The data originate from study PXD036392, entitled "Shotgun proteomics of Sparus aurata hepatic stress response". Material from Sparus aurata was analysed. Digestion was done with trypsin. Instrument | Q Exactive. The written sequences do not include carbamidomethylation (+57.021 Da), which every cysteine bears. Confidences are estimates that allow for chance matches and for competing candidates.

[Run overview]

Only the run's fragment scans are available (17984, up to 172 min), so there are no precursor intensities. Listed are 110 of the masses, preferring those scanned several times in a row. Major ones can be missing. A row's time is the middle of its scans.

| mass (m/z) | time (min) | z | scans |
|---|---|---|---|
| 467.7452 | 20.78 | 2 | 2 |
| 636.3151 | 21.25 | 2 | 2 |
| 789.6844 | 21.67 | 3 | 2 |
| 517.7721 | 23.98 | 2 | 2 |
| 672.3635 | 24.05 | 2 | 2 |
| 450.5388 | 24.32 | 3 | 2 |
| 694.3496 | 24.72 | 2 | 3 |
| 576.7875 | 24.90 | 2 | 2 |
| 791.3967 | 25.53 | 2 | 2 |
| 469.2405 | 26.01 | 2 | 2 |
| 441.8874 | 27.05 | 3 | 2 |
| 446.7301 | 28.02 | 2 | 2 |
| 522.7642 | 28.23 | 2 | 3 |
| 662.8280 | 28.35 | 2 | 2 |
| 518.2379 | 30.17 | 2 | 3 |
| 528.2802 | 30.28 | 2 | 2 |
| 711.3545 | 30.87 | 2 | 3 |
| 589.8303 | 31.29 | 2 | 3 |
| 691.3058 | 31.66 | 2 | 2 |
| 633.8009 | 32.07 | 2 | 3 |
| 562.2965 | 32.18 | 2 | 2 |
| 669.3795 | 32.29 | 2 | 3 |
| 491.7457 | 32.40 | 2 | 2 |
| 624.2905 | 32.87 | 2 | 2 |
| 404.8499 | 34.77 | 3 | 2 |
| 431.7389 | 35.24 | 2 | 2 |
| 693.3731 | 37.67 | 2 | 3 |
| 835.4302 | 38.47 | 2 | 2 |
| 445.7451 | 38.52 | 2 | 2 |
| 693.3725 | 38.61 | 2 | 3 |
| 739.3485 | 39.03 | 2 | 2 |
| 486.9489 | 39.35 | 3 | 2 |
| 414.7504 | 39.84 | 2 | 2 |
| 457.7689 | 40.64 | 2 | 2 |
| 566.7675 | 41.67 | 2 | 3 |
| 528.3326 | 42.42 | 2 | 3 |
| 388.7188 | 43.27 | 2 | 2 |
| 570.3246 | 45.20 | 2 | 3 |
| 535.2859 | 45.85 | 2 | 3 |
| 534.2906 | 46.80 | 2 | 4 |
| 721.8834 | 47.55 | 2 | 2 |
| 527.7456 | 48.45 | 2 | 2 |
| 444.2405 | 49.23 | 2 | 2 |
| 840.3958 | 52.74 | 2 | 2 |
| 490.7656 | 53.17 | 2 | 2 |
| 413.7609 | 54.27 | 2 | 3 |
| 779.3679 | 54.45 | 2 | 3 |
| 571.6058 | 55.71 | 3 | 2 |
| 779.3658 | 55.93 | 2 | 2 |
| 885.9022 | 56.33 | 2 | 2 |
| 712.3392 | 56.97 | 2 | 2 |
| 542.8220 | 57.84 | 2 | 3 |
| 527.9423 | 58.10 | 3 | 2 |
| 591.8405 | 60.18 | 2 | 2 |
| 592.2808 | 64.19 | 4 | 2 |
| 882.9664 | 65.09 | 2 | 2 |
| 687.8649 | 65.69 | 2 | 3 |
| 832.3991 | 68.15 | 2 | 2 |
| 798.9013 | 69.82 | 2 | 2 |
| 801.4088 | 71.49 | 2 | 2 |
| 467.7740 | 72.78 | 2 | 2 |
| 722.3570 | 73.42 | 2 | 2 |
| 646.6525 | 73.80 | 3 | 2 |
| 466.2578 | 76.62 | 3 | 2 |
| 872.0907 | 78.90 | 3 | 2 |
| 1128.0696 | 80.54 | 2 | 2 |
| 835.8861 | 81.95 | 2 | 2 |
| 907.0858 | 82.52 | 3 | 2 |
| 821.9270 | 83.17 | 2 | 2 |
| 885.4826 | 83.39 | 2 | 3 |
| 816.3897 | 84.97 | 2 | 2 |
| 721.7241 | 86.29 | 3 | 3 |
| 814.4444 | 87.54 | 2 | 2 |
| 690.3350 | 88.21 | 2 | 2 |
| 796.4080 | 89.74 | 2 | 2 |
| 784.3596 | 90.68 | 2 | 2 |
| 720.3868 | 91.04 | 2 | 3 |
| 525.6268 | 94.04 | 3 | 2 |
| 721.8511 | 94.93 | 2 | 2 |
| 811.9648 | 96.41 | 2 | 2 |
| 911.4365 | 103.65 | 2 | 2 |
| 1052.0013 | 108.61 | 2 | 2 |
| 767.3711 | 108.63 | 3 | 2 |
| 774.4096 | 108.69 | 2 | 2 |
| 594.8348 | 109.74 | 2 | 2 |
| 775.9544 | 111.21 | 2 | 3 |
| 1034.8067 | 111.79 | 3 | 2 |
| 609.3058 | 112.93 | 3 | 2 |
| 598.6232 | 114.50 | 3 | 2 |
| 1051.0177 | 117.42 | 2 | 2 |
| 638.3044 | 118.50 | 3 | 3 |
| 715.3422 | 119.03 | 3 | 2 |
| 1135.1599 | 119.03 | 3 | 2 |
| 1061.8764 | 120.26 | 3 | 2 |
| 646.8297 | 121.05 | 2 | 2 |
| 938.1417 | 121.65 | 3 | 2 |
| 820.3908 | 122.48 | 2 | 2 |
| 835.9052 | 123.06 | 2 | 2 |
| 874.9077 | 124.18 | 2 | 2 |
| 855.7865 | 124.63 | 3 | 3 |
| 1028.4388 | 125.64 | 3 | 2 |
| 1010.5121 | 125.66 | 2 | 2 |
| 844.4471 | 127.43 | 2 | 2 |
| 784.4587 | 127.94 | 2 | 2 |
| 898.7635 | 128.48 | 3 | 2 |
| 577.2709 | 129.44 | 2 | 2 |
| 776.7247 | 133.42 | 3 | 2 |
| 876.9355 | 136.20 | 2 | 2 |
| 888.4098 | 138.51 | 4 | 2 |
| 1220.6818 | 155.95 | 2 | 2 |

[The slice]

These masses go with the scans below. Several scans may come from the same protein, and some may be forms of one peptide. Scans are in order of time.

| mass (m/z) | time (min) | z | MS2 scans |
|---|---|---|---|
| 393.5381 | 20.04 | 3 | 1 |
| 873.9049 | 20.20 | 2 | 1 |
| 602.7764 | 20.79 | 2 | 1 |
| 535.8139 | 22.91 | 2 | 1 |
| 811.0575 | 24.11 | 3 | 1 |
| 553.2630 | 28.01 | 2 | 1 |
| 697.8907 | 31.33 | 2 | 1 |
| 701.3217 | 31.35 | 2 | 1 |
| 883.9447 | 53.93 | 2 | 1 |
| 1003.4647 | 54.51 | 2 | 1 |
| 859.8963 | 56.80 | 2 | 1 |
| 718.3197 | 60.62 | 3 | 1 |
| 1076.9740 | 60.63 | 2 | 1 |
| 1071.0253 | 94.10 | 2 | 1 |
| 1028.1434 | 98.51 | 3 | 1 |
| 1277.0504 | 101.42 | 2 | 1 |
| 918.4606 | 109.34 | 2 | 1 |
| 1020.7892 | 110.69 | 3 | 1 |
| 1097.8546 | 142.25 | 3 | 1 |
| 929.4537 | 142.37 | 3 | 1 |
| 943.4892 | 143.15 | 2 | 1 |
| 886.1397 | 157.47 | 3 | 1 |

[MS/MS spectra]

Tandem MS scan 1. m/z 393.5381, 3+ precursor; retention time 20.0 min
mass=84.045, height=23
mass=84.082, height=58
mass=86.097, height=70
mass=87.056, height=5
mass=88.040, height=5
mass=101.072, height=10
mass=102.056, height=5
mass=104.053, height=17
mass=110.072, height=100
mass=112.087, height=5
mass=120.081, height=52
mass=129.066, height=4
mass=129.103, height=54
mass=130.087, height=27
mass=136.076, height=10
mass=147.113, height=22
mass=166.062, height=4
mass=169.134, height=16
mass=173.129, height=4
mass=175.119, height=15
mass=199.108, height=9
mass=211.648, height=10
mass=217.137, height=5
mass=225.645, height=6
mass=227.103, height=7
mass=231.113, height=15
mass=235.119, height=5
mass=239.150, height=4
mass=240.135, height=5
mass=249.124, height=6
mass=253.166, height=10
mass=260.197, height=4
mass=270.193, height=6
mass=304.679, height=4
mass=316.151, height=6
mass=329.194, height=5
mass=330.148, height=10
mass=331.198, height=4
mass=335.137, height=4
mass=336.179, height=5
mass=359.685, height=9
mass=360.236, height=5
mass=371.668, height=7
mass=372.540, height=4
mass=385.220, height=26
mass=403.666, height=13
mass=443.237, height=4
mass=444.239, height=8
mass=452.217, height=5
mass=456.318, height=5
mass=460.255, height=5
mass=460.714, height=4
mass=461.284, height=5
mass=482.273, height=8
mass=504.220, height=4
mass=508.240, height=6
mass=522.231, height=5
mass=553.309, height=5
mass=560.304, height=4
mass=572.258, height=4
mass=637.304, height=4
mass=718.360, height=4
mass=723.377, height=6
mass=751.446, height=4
Fragment annotation: 84.045 [immonium E-H2O], 84.082 [immonium K-NH3], 86.097 [immonium L/I], 102.056 [immonium E], 104.053 [immonium M], 110.072 [immonium H], 129.103 [y1-H2O+], 130.087 [y1-NH3+], 147.113 [y1+], 235.119 [b2+], 260.197 [y2+], 329.194 [y5++], 330.148 [b6++], 403.666 [b7++], 456.318 [y4-CH4SO+], 504.220 [b5-H2O+], 522.231 [b5+], 751.446 [y7-CH4SO+]
Peptide call: HPEASHM[+15.9949]LLK
Confidence in the match: 0.99
Protein: Uroporphyrinogen decarboxylase (UROD, A0A671WWX7)

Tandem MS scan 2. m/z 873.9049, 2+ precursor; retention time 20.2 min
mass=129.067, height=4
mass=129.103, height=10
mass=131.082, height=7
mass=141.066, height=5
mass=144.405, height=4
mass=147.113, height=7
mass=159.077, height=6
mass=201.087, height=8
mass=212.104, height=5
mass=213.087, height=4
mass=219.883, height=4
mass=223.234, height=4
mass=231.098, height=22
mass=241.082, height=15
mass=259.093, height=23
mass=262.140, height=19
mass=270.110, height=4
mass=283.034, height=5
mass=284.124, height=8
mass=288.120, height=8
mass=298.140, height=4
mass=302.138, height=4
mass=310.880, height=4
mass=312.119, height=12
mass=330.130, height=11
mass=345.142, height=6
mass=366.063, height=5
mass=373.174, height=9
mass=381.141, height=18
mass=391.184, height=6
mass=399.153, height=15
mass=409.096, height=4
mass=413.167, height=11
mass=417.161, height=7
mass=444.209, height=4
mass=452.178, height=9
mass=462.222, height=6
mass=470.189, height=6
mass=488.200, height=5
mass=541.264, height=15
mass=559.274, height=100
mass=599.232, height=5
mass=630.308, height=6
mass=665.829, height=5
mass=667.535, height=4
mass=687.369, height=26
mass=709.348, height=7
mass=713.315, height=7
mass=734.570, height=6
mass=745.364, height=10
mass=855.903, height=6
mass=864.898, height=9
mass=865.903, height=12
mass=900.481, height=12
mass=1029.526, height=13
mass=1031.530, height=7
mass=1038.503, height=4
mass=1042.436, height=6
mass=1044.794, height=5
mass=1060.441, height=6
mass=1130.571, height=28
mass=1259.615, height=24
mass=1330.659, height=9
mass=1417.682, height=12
Fragment annotation: 129.103 [y1-H2O+], 131.082 [internal AS-CO], 141.066 [internal AS-H2O], 147.113 [y1+], 159.077 [internal AS], 201.087 [internal EA], 231.098 [a2+], 241.082 [b2-H2O+], 259.093 [b2+], 262.140 [y2+], 270.110 [internal EAS-H2O], 288.120 [internal EAS], 298.140 [internal PAE], 302.138 [a3+], 312.119 [b3-H2O+], 330.130 [b3+], 345.142 [internal TEN], 373.174 [y3-H2O+], 391.184 [y3+], 399.153 [b4-H2O+], 413.167 [internal PAED], 417.161 [b4+], 444.209 [y4-H2O+], 462.222 [y4+], 470.189 [b5-H2O+], 488.200 [b5+], 541.264 [y5-H2O+], 559.274 [y5+], 599.232 [b6-H2O+], 630.308 [y11++], 665.829 [y12++], 687.369 [y6+], 709.348 [y13++], 864.898 [prec-H2O++], 900.481 [y8+], 1029.526 [y9+], 1042.436 [b10-H2O+], 1060.441 [b10+], 1130.571 [y10+], 1259.615 [y11+], 1330.659 [y12+], 1417.682 [y13+]
Peptide call: EEASAETENVKPAEDK
Confidence in the match: 0.99
Protein: 2',3'-cyclic-nucleotide 3'-phosphodiesterase (cnp, A0A671XM69)

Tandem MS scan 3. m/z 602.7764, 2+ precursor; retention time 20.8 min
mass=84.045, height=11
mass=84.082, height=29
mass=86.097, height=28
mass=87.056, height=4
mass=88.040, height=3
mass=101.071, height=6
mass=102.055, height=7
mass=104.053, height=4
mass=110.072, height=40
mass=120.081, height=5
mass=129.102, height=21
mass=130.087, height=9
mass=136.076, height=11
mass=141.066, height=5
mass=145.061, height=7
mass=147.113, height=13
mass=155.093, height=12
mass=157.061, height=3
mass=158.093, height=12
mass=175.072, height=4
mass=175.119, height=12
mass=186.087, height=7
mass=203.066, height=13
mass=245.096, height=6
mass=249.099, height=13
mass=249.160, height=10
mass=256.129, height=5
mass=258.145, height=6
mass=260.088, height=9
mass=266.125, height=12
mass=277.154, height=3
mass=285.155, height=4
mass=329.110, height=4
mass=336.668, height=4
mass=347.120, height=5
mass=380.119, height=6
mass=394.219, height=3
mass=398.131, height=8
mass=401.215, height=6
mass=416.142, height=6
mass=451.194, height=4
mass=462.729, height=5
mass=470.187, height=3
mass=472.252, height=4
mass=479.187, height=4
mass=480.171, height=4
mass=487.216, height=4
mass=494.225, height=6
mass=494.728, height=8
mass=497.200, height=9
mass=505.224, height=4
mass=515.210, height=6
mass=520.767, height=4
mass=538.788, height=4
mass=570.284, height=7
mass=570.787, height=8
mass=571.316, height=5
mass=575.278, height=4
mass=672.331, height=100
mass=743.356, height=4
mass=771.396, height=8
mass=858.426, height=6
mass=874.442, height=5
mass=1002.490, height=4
Fragment annotation: 84.045 [immonium E-H2O], 102.055 [immonium E], 158.093 [y1-NH3+], 175.072 [a2+], 175.119 [y1+], 203.066 [b2+], 260.088 [b3+], 329.110 [b4-H2O+], 336.668 [y6++], 347.120 [b4+], 401.215 [y3+], 416.142 [b5-H2O+], 515.210 [b6-H2O+], 575.278 [y5+], 672.331 [y6+], 771.396 [y7+], 858.426 [y8+], 1002.490 [y10+]
Peptide call: SN[+0.9840]GSSVPSSPER
Confidence in the match: 0.99
Protein: Unconventional myosin-VI (MYO6, A0A671USW1)

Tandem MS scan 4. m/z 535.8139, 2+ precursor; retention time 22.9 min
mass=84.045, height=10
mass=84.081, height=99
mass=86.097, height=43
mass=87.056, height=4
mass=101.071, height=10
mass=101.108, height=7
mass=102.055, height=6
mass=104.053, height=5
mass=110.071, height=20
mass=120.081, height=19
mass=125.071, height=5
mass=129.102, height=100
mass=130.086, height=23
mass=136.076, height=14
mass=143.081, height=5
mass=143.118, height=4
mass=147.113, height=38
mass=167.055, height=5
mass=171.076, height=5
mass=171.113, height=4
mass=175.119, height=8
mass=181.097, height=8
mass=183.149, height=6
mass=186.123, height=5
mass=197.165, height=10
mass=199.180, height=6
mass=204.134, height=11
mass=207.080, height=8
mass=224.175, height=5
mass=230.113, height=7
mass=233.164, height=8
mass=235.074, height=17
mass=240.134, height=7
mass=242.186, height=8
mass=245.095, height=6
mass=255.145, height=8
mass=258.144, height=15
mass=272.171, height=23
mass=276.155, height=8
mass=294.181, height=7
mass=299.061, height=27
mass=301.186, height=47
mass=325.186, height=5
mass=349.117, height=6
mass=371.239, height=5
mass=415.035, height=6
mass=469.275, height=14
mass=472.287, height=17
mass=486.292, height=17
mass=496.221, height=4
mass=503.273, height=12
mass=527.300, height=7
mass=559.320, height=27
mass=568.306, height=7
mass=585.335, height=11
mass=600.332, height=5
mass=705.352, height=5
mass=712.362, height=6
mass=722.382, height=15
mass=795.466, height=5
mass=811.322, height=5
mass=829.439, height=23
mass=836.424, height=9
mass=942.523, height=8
Fragment annotation: 84.045 [immonium E-H2O], 84.081 [immonium K-NH3], 86.097 [immonium L/I], 87.056 [immonium N], 101.071 [immonium Q], 101.108 [a1+], 102.055 [immonium E], 129.102 [y1-H2O+], 130.086 [y1-NH3+], 147.113 [y1+], 224.175 [b2-H2O+], 242.186 [b2+], 258.144 [y2-H2O+], 276.155 [y2+], 325.186 [internal NPL], 486.292 [y4+], 527.300 [prec-NH3++], 568.306 [b5-NH3+], 585.335 [b5+], 600.332 [y5+], 795.466 [b7+], 829.439 [y7+], 942.523 [y8+]
Peptide call: KLTQNPLEK
Confidence in the match: 0.99
Protein: 6-phosphofructo-2-kinase/fructose-2, 6-bisphosphatase (Q9YGX7)

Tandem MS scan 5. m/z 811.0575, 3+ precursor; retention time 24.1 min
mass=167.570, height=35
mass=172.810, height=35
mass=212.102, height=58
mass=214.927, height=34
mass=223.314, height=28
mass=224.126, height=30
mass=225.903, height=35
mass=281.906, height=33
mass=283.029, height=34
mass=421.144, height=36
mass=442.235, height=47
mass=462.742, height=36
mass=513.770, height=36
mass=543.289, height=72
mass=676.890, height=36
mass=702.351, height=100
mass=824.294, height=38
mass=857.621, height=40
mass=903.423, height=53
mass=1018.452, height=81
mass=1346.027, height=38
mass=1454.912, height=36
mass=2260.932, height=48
Fragment annotation: 513.770 [b10++], 702.351 [b7+], 903.423 [y9+], 1018.452 [y10+]
Peptide call: RATTSANPNLGSGSVDSPSSGGQQR
Confidence in the match: 0.60
Protein: Carboxyl-terminal PDZ ligand of neuronal nitric oxide synthase protein (NOS1AP, A0A671VWX5), if the peptide is right

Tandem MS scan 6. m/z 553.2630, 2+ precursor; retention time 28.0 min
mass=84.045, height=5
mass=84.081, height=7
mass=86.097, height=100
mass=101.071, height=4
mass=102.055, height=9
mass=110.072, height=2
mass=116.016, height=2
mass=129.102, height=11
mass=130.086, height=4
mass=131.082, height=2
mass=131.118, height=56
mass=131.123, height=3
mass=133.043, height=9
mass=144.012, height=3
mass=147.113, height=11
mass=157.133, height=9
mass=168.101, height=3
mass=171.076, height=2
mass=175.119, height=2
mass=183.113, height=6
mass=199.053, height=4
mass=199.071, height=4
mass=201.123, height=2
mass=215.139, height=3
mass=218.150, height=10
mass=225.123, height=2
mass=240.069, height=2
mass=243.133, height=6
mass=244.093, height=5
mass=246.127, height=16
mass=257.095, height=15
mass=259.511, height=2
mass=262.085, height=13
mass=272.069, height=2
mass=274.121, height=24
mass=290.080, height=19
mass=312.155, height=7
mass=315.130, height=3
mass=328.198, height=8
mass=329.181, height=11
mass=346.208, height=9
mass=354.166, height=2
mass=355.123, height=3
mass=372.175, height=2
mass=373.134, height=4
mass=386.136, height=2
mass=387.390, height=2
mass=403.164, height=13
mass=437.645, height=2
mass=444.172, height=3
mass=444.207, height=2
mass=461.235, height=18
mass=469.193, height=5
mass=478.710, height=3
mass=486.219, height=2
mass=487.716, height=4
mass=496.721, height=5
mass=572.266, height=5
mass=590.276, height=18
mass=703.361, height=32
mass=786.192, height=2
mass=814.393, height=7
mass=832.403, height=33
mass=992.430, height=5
Fragment annotation: 84.045 [immonium E-H2O], 84.081 [immonium K-NH3], 86.097 [immonium L/I], 101.071 [immonium Q], 102.055 [immonium E], 129.102 [y1-H2O+], 130.086 [y1-NH3+], 133.043 [immonium C(cam)], 147.113 [y1+], 201.123 [y2-NH3+], 215.139 [internal EL-CO], 218.150 [y2+], 225.123 [internal EL-H2O], 243.133 [internal EL], 244.093 [internal DQ], 246.127 [a2+], 262.085 [internal CE-CO], 272.069 [internal CE-H2O], 274.121 [b2+], 290.080 [internal CE], 315.130 [internal DQA], 328.198 [y3-H2O+], 329.181 [y3-NH3+], 346.208 [y3+], 354.166 [internal ELE-H2O], 355.123 [internal EDQ-H2O], 372.175 [internal ELE], 373.134 [internal EDQ], 403.164 [b3+], 444.172 [internal EDQA], 444.207 [y4-NH3+], 461.235 [y4+], 486.219 [internal LEDQ], 487.716 [y8-H2O++], 496.721 [y8++], 572.266 [y5-H2O+], 590.276 [y5+], 703.361 [y6+], 814.393 [y7-H2O+], 832.403 [y7+], 992.430 [y8+]
Peptide call: LCELEDQAK
Confidence in the match: 0.99
Protein: Staphylococcal nuclease domain-containing protein (SND1, A0A671Z3A8)

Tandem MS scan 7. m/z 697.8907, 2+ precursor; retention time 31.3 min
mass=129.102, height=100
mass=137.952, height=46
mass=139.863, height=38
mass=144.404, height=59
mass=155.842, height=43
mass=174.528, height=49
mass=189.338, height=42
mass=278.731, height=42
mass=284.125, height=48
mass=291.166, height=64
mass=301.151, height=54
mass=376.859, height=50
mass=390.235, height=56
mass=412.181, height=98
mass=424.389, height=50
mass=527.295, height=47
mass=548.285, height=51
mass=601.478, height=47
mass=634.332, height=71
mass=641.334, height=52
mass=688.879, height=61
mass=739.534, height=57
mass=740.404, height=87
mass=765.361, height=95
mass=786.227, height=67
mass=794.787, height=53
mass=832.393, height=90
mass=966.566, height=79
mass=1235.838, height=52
Fragment annotation: 129.102 [y1-H2O+], 284.125 [b3-NH3+], 291.166 [y3+], 301.151 [b3+], 390.235 [y4+], 412.181 [b4-NH3+], 527.295 [y5+], 641.334 [y6+], 688.879 [prec-H2O++], 740.404 [y7+], 966.566 [y9+]
Peptide call: QTAQLIVNHVGSK
Confidence in the match: 0.99
Protein: Family with sequence similarity 120 member C (FAM120C, A0A671VDP7)

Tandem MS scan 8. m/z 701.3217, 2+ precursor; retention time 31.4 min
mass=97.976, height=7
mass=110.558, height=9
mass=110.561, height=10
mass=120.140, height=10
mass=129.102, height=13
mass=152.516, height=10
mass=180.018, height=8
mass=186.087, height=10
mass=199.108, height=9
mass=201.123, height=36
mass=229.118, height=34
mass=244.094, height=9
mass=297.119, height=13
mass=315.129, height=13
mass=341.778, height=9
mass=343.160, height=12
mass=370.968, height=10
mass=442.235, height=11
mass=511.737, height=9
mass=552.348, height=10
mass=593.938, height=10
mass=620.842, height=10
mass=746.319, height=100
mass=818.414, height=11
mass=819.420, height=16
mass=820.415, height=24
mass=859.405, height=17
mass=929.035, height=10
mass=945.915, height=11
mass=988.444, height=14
Fragment annotation: 129.102 [y1-H2O+], 186.087 [internal NA], 201.123 [a2+], 229.118 [b2+], 244.094 [internal EN], 297.119 [internal ENA-H2O], 315.129 [internal ENA], 343.160 [b3+], 746.319 [y6+], 859.405 [y7+], 988.444 [y8+]
Peptide call: VENAELPEDEEK
Confidence in the match: 0.90
Protein: 26S proteasome non-ATPase regulatory subunit 1 (PSMD1, A0A671Z475)

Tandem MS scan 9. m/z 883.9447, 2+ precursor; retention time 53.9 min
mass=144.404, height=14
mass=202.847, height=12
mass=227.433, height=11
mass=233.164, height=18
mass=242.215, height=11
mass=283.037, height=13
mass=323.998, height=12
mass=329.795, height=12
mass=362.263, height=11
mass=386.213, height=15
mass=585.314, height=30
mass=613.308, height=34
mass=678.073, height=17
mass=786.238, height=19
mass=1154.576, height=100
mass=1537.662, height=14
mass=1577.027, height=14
Fragment annotation: 233.164 [a2+], 386.213 [y3+], 585.314 [a5+], 613.308 [b5+], 1154.576 [y10+]
Peptide call: LFSQHPTVNDELPNR
Confidence in the match: 0.60
Protein: Flavin-containing monooxygenase (LOC115592073, A0A671V0K1), if the peptide is right

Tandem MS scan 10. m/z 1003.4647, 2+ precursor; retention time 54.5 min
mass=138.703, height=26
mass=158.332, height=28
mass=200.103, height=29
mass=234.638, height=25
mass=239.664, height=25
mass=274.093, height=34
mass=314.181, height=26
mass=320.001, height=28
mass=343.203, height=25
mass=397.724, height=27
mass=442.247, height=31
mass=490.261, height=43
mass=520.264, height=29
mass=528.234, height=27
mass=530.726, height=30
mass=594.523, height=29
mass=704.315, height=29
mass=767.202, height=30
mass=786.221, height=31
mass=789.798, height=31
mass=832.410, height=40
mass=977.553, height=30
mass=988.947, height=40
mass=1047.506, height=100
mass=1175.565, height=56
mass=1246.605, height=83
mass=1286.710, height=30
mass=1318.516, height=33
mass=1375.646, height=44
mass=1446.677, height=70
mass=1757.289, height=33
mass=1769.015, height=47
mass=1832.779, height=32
Fragment annotation: 490.261 [y4+], 832.410 [y7+], 1047.506 [y9+], 1175.565 [y10+], 1246.605 [y11+], 1375.646 [y12+], 1446.677 [y13+]
Peptide call: AASMAQAEAQSQVQDEVSR
Confidence in the match: 0.90
Protein: Coiled-coil-helix-coiled-coil-helix domain containing 3a (chchd3a, A0A671Z1Q4)

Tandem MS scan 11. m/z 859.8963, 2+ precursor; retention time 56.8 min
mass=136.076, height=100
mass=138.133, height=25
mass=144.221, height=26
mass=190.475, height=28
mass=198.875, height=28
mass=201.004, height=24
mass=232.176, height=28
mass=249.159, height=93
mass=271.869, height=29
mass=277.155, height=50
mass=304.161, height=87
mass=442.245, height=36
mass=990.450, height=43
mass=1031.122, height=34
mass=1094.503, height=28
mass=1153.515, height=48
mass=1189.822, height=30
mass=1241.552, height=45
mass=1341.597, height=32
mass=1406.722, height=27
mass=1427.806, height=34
Fragment annotation: 136.076 [immonium Y], 249.159 [a2+], 277.155 [b2+], 304.161 [y2+], 990.450 [y9+], 1153.515 [y10+], 1341.597 [y12+]
Peptide call: YLTTSYGTGQDIDER
Confidence in the match: 0.90
Protein: Unconventional myosin-VI (MYO6, A0A671USW1)

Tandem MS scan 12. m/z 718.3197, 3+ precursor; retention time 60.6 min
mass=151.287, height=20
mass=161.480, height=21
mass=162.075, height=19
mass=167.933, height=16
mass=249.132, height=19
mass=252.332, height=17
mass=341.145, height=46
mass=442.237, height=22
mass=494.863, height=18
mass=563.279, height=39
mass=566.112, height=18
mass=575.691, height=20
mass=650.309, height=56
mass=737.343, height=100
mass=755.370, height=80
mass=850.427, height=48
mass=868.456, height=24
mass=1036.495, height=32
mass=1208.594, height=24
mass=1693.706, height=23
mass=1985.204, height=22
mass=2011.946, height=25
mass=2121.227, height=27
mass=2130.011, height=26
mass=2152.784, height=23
Fragment annotation: 563.279 [y5+], 650.309 [y6+], 737.343 [y7+], 850.427 [y8+], 1036.495 [y10+]
Peptide call: ESQQEQAGAGMDALSSAETSR
Confidence in the match: 0.90
Protein: 2-oxo-4-hydroxy-4-carboxy-5-ureidoimidazoline decarboxylase (urad, A0A671TX04)

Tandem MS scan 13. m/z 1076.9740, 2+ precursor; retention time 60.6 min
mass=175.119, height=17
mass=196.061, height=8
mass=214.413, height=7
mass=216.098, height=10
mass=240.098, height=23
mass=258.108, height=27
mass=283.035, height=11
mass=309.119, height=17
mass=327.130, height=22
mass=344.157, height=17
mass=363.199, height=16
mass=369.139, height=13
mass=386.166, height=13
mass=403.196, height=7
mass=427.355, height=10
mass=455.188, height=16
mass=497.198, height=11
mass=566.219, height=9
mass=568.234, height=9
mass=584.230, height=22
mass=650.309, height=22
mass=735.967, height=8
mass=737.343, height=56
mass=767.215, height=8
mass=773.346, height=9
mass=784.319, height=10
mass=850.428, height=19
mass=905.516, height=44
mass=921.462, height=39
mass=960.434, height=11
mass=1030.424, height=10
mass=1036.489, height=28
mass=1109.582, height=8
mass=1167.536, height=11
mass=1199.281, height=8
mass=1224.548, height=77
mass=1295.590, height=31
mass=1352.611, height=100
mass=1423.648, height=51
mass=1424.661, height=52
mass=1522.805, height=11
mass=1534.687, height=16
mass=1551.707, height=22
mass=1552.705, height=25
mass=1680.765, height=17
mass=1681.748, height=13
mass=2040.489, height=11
The same neutral mass as scan 12, in a different charge state and at about the same time. The peaks in common include that scan's y6+, y7+, y8+ and y10+.
Fragment annotation: 175.119 [y1+], 216.098 [internal SQ], 240.098 [internal QE-H2O], 258.108 [internal QE], 327.130 [b3-H2O+], 344.157 [internal SQQ], 363.199 [y3+], 386.166 [internal QQE], 455.188 [b4-H2O+], 584.230 [b5-H2O+], 650.309 [y6+], 737.343 [y7+], 850.428 [y8+], 921.462 [y9+], 1036.489 [y10+], 1167.536 [y11+], 1224.548 [y12+], 1295.590 [y13+], 1352.611 [y14+], 1423.648 [y15+], 1424.661 [y15+ isotope], 1534.687 [y16-NH3+], 1551.707 [y16+], 1552.705 [y16+ isotope]
Peptide call: ESQQEQAGAGMDALSSAETSR
Confidence in the match: 0.95
Not ruled out: EQSQEQAGAGMDALSSAETSR, 0.05
The order of two neighbouring residues is in doubt.
Protein: 2-oxo-4-hydroxy-4-carboxy-5-ureidoimidazoline decarboxylase (urad, A0A671TX04)

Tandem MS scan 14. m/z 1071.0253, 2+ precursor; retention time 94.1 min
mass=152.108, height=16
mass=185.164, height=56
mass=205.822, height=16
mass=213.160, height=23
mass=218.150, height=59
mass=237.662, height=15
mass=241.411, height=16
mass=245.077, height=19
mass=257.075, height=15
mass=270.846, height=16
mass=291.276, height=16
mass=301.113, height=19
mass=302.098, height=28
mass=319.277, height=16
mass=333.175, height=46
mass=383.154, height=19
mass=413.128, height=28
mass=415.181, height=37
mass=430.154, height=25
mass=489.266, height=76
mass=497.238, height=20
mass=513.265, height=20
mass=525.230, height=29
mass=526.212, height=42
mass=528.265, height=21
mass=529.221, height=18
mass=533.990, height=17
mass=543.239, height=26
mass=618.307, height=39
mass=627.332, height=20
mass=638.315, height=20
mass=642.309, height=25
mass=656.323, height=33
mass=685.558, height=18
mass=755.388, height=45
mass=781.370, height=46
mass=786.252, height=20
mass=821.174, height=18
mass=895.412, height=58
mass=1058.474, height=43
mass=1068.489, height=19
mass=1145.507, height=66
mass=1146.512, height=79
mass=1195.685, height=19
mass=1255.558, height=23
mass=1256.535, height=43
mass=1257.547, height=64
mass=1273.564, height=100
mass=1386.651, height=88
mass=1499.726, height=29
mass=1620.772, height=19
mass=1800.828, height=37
Fragment annotation: 185.164 [a2+], 213.160 [b2+], 218.150 [y2+], 245.077 [internal DE], 301.113 [internal QGD], 302.098 [internal GDE], 333.175 [y3+], 415.181 [internal GDEL], 430.154 [internal QGDE], 489.266 [y5+], 513.265 [b5+], 618.307 [y6+], 642.309 [b6+], 755.388 [b7+], 781.370 [y7+], 895.412 [y8+], 1058.474 [y9+], 1145.507 [y10+], 1146.512 [y10+ isotope], 1255.558 [y11-H2O+], 1256.535 [y11-NH3+], 1257.547 [y11-NH3+ isotope], 1273.564 [y11+], 1386.651 [y12+], 1499.726 [y13+], 1800.828 [y16+]
Peptide call: IVQGDELIQSYNYEGVDAK
Confidence in the match: 0.99
Protein: Cellular retinoic acid-binding protein 1 (FABP2, A0A671WDA2)

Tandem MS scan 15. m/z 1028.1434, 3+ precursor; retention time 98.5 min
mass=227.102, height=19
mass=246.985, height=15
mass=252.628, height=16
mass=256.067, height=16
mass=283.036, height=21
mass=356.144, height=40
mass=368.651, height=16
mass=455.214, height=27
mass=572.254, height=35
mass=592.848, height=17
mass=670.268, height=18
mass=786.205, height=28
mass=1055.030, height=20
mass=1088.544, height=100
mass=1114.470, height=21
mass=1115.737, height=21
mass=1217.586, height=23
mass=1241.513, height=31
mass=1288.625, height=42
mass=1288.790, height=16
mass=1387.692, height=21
Fragment annotation: 227.102 [internal EP], 356.144 [internal EPE], 455.214 [internal PEEV], 572.254 [b5+], 1088.544 [y10+], 1217.586 [y11+], 1241.513 [b12+], 1288.625 [y12+], 1387.692 [y13+]
Peptide call: LEEAEPDEAGAEPEEVVAEPETEVVESAK
Confidence in the match: 0.60
Protein: H/ACA ribonucleoprotein complex subunit DKC1 (dkc1, A0A671YGE6), if the peptide is right

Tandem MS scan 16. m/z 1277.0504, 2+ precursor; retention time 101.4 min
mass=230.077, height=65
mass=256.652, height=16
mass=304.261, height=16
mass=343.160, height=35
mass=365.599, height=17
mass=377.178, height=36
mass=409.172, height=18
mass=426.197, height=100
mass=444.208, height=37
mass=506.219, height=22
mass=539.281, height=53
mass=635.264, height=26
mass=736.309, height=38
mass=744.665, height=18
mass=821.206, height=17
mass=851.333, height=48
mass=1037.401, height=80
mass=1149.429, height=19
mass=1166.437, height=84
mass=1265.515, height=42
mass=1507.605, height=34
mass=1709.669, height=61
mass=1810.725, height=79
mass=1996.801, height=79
Fragment annotation: 230.077 [b2+], 343.160 [b3+], 377.178 [y3+], 426.197 [b4-H2O+], 444.208 [b4+], 506.219 [y4+], 539.281 [b5-H2O+], 635.264 [y5+], 736.309 [y6+], 851.333 [y7+], 1037.401 [y9+], 1149.429 [y10-NH3+], 1166.437 [y10+], 1265.515 [y11+], 1507.605 [y13+], 1709.669 [y15+], 1810.725 [y16+], 1996.801 [y17+]
Peptide call: DNLTLWTSDNQVEGEDTEESRD
Confidence in the match: 0.99
Protein: Tyrosine 3-monooxygenase/tryptophan 5-monooxygenase activation protein, beta polypeptide like (LOC115567184, A0A671V5M6)

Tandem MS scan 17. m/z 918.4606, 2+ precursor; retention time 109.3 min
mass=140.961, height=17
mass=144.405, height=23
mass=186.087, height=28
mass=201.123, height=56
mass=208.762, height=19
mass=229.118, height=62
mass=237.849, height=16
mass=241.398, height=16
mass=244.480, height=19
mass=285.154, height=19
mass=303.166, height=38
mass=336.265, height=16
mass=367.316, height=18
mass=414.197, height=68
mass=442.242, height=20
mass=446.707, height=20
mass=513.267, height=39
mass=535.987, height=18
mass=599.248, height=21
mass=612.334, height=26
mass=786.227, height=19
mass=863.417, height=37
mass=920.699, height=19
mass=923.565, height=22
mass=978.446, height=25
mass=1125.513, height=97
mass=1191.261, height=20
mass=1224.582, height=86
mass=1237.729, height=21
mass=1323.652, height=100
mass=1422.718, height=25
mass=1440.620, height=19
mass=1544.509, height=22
Fragment annotation: 186.087 [internal GQ], 201.123 [a2+], 229.118 [b2+], 285.154 [internal GQV], 414.197 [b4+], 513.267 [b5+], 612.334 [b6+], 863.417 [y8+], 978.446 [y9+], 1125.513 [y10+], 1224.582 [y11+], 1323.652 [y12+], 1422.718 [y13+]
Peptide call: DLGQVVVFDATNTTAER
Confidence in the match: 0.90
Protein: 6-phosphofructo-2-kinase/fructose-2, 6-bisphosphatase (Q9YGX7)

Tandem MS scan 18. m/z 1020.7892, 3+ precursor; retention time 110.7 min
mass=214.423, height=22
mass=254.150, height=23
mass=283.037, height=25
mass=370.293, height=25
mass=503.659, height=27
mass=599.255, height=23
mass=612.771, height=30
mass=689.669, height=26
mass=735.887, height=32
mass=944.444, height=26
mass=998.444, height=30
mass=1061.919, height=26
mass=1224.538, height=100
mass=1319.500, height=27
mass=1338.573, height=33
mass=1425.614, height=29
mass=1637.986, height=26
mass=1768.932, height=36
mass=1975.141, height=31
Fragment annotation: 612.771 [y10++], 944.444 [b10+], 998.444 [y8+], 1224.538 [y10+], 1338.573 [y11+], 1425.614 [y12+]
Peptide call: GGSSFKPDPALMDFGQSNPEDEDLYSTR
Confidence in the match: 0.60
Protein: MICOS complex subunit (apool, A0A671YGB1), if the peptide is right

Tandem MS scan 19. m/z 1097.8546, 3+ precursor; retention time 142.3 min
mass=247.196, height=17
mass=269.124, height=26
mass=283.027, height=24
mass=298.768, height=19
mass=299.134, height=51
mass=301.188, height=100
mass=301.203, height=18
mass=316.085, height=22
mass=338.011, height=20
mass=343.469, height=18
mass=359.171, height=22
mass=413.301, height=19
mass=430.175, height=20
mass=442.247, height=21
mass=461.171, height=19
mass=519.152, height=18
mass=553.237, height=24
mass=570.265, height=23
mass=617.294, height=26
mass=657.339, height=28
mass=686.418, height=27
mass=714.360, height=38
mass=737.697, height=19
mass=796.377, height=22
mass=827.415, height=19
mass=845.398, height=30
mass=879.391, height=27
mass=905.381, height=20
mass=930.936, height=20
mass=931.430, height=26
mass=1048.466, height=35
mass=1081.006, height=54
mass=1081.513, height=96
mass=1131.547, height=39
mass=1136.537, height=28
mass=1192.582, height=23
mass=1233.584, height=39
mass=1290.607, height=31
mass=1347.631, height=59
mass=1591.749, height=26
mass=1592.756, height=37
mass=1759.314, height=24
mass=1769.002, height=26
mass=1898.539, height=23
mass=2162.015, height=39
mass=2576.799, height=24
Fragment annotation: 269.124 [internal GPN], 299.134 [b3+], 301.188 [y3+], 359.171 [internal NPF], 430.175 [b4+], 570.265 [internal PGFGPN], 617.294 [y12++], 657.339 [y6+], 714.360 [y7+], 796.377 [y16++], 845.398 [y8+], 905.381 [b9+], 1081.006 [y22++], 1081.513 [y22++ isotope], 1131.547 [b11+], 1136.537 [y11+], 1233.584 [y12+], 1290.607 [y13+], 1347.631 [y14+], 1591.749 [y16+], 1592.756 [y16+ isotope]
Peptide call: SPNMGPSSFILPGFGPNPFGGPPGHMGPMQPGK
Confidence in the match: 0.90
Protein: Family with sequence similarity 120 member C (FAM120C, A0A671VDP7)

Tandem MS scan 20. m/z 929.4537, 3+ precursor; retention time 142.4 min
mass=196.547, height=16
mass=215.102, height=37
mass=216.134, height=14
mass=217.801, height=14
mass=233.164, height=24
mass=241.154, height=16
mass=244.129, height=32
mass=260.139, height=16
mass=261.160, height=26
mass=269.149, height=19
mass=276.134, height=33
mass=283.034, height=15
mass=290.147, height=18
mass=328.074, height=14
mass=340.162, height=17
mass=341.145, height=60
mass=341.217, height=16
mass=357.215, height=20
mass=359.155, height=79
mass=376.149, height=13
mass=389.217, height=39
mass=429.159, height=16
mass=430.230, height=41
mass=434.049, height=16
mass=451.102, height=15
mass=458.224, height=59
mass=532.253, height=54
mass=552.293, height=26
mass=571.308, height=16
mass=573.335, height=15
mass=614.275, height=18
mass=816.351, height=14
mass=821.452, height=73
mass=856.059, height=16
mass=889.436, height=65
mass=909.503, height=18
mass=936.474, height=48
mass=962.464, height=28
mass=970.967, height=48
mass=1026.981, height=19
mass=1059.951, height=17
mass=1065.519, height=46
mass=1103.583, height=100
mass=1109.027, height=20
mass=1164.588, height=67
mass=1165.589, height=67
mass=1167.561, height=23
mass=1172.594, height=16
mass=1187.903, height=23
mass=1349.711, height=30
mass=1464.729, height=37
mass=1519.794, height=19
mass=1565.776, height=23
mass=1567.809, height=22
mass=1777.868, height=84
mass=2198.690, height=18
Fragment annotation: 215.102 [b2+], 233.164 [internal LF-CO], 244.129 [internal VSG], 261.160 [internal LF], 276.134 [internal FQ], 290.147 [y2+], 341.145 [b4-H2O+], 357.215 [internal KVE], 359.155 [b4+], 376.149 [internal YPD], 389.217 [y3+], 429.159 [internal PDTD], 430.230 [a5+], 458.224 [b5+], 571.308 [b6+], 573.335 [y5+], 614.275 [internal PDTDGK], 821.452 [y7+], 889.436 [y16++], 936.474 [y8+], 970.967 [y17++], 1065.519 [y9+], 1164.588 [y10+], 1165.589 [y10+ isotope], 1349.711 [y12+], 1464.729 [y13+], 1565.776 [y14+], 1777.868 [y16+]
Peptide call: DVSGVLFQYPDTDGKVEDFTALVDR
Confidence in the match: 0.99
Protein: Glycine cleavage system P protein (GLDC, A0A671UM37)

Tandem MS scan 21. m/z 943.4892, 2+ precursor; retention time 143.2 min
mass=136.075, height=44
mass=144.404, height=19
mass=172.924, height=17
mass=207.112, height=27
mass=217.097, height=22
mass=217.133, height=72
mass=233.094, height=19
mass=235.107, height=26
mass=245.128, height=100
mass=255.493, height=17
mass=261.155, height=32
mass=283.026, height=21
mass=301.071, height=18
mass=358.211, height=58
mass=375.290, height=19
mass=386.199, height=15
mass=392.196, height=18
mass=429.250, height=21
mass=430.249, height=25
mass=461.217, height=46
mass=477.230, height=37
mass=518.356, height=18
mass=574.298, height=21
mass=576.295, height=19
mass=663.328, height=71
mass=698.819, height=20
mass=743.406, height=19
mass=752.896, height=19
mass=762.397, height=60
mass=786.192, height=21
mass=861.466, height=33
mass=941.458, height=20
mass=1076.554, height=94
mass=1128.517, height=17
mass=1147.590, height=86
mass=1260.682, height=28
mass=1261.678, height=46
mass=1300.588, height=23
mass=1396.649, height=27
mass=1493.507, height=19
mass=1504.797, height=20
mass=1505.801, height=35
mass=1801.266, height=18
Fragment annotation: 207.112 [a2+], 217.097 [b2-H2O+], 217.133 [internal FP-CO], 235.107 [b2+], 245.128 [internal FP], 261.155 [y2+], 358.211 [internal PFL], 392.196 [internal FPF], 429.250 [internal PFLA], 461.217 [b4-H2O+], 477.230 [y4+], 574.298 [y11++], 576.295 [y5+], 663.328 [y6+], 752.896 [y14++], 762.397 [y7+], 861.466 [y8+], 1076.554 [y10+], 1147.590 [y11+], 1260.682 [y12+], 1504.797 [y14+], 1505.801 [y14+ isotope]
Peptide call: FSFPFLASQVVSVSENK
Confidence in the match: 0.99
Protein: a variant or close relative of Flavin-containing monooxygenase (LOC115592073, A0A671V0K1)

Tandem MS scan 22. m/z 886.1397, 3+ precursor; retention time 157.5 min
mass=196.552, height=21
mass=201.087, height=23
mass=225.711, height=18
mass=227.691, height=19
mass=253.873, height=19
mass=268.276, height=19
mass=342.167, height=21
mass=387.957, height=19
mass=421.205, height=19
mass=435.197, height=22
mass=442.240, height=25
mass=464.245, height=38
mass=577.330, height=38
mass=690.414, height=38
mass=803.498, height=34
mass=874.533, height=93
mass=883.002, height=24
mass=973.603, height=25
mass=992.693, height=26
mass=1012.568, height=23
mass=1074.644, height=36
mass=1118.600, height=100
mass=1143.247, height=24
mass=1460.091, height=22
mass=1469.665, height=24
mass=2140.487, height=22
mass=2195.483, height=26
Fragment annotation: 201.087 [internal AE], 421.205 [b4+], 464.245 [y4+], 577.330 [y5+], 690.414 [y6+], 803.498 [y7+], 874.533 [y8+], 973.603 [y9+], 1012.568 [y19++], 1074.644 [y10+], 1118.600 [y21++], 1469.665 [b14+]
Peptide call: VGYTPDVLTDSVAELTVALLLTTSR and a sodium ion in place of a proton (+21.982 Da), position not fixed by the fragments
Confidence in the match: 0.40
Protein: Glyoxylate reductase/hydroxypyruvate reductase (grhprb, A0A671UIE2), if the peptide is right

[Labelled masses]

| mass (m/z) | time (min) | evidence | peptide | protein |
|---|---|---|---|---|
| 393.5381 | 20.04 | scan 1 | HPEASHM[+15.9949]LLK | UROD |
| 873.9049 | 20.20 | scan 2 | EEASAETENVKPAEDK | cnp |
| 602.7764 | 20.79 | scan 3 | SN[+0.9840]GSSVPSSPER | MYO6 |
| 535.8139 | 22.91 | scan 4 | KLTQNPLEK | 6-phosphofructo-2-kinase/fructose-2, 6-bisphosphatase (Q9YGX7) |
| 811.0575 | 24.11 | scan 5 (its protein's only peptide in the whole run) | RATTSANPNLGSGSVDSPSSGGQQR (uncertain) | NOS1AP, if the peptide is right (rests on one peptide) |
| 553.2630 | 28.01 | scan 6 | LCELEDQAK | SND1 |
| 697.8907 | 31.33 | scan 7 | QTAQLIVNHVGSK | FAM120C |
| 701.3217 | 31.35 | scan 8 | VENAELPEDEEK | PSMD1 |
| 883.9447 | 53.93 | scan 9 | LFSQHPTVNDELPNR (uncertain) | Flavin-containing monooxygenase (A0A671V0K1), if the peptide is right |
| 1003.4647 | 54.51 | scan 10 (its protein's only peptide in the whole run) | AASMAQAEAQSQVQDEVSR | chchd3a (rests on one peptide) |
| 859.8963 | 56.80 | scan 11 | YLTTSYGTGQDIDER | MYO6 |
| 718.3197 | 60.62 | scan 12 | ESQQEQAGAGMDALSSAETSR | urad |
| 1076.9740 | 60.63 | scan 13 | ESQQEQAGAGMDALSSAETSR | urad |
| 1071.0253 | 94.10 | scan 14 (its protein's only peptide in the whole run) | IVQGDELIQSYNYEGVDAK | FABP2 (rests on one peptide) |
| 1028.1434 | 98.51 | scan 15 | LEEAEPDEAGAEPEEVVAEPETEVVESAK (uncertain) | dkc1, if the peptide is right |
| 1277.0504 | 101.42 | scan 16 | DNLTLWTSDNQVEGEDTEESRD | Tyrosine 3-monooxygenase/tryptophan 5-monooxygenase activation protein, beta polypeptide like (A0A671V5M6) |
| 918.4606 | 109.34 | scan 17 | DLGQVVVFDATNTTAER | 6-phosphofructo-2-kinase/fructose-2, 6-bisphosphatase (Q9YGX7) |
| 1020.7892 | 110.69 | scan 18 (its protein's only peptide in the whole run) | GGSSFKPDPALMDFGQSNPEDEDLYSTR (uncertain) | apool, if the peptide is right (rests on one peptide) |
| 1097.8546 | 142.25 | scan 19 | SPNMGPSSFILPGFGPNPFGGPPGHMGPMQPGK | FAM120C |
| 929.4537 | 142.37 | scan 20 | DVSGVLFQYPDTDGKVEDFTALVDR | GLDC |
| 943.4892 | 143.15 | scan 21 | FSFPFLASQVVSVSENK | a variant or close relative of Flavin-containing monooxygenase (A0A671V0K1) |
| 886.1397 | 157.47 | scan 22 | VGYTPDVLTDSVAELTVALLLTTSR + a sodium ion in place of a proton (+21.982 Da) (site open) (only a guess) | grhprb, if the peptide is right |

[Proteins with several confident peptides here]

- Scans 3 and 11: 2 peptides of Unconventional myosin-VI (MYO6, A0A671USW1). These scans cover residues 167-181 and 984-995 of its 1219 residues.
- Scans 4 and 17: 2 peptides of 6-phosphofructo-2-kinase/fructose-2, 6-bisphosphatase (Q9YGX7). These scans cover residues 7-15 and 122-138 of its 470 residues.
- Scans 7 and 19: 2 peptides of Family with sequence similarity 120 member C (FAM120C, A0A671VDP7). These scans cover residues 131-143 and 350-382 of its 1039 residues.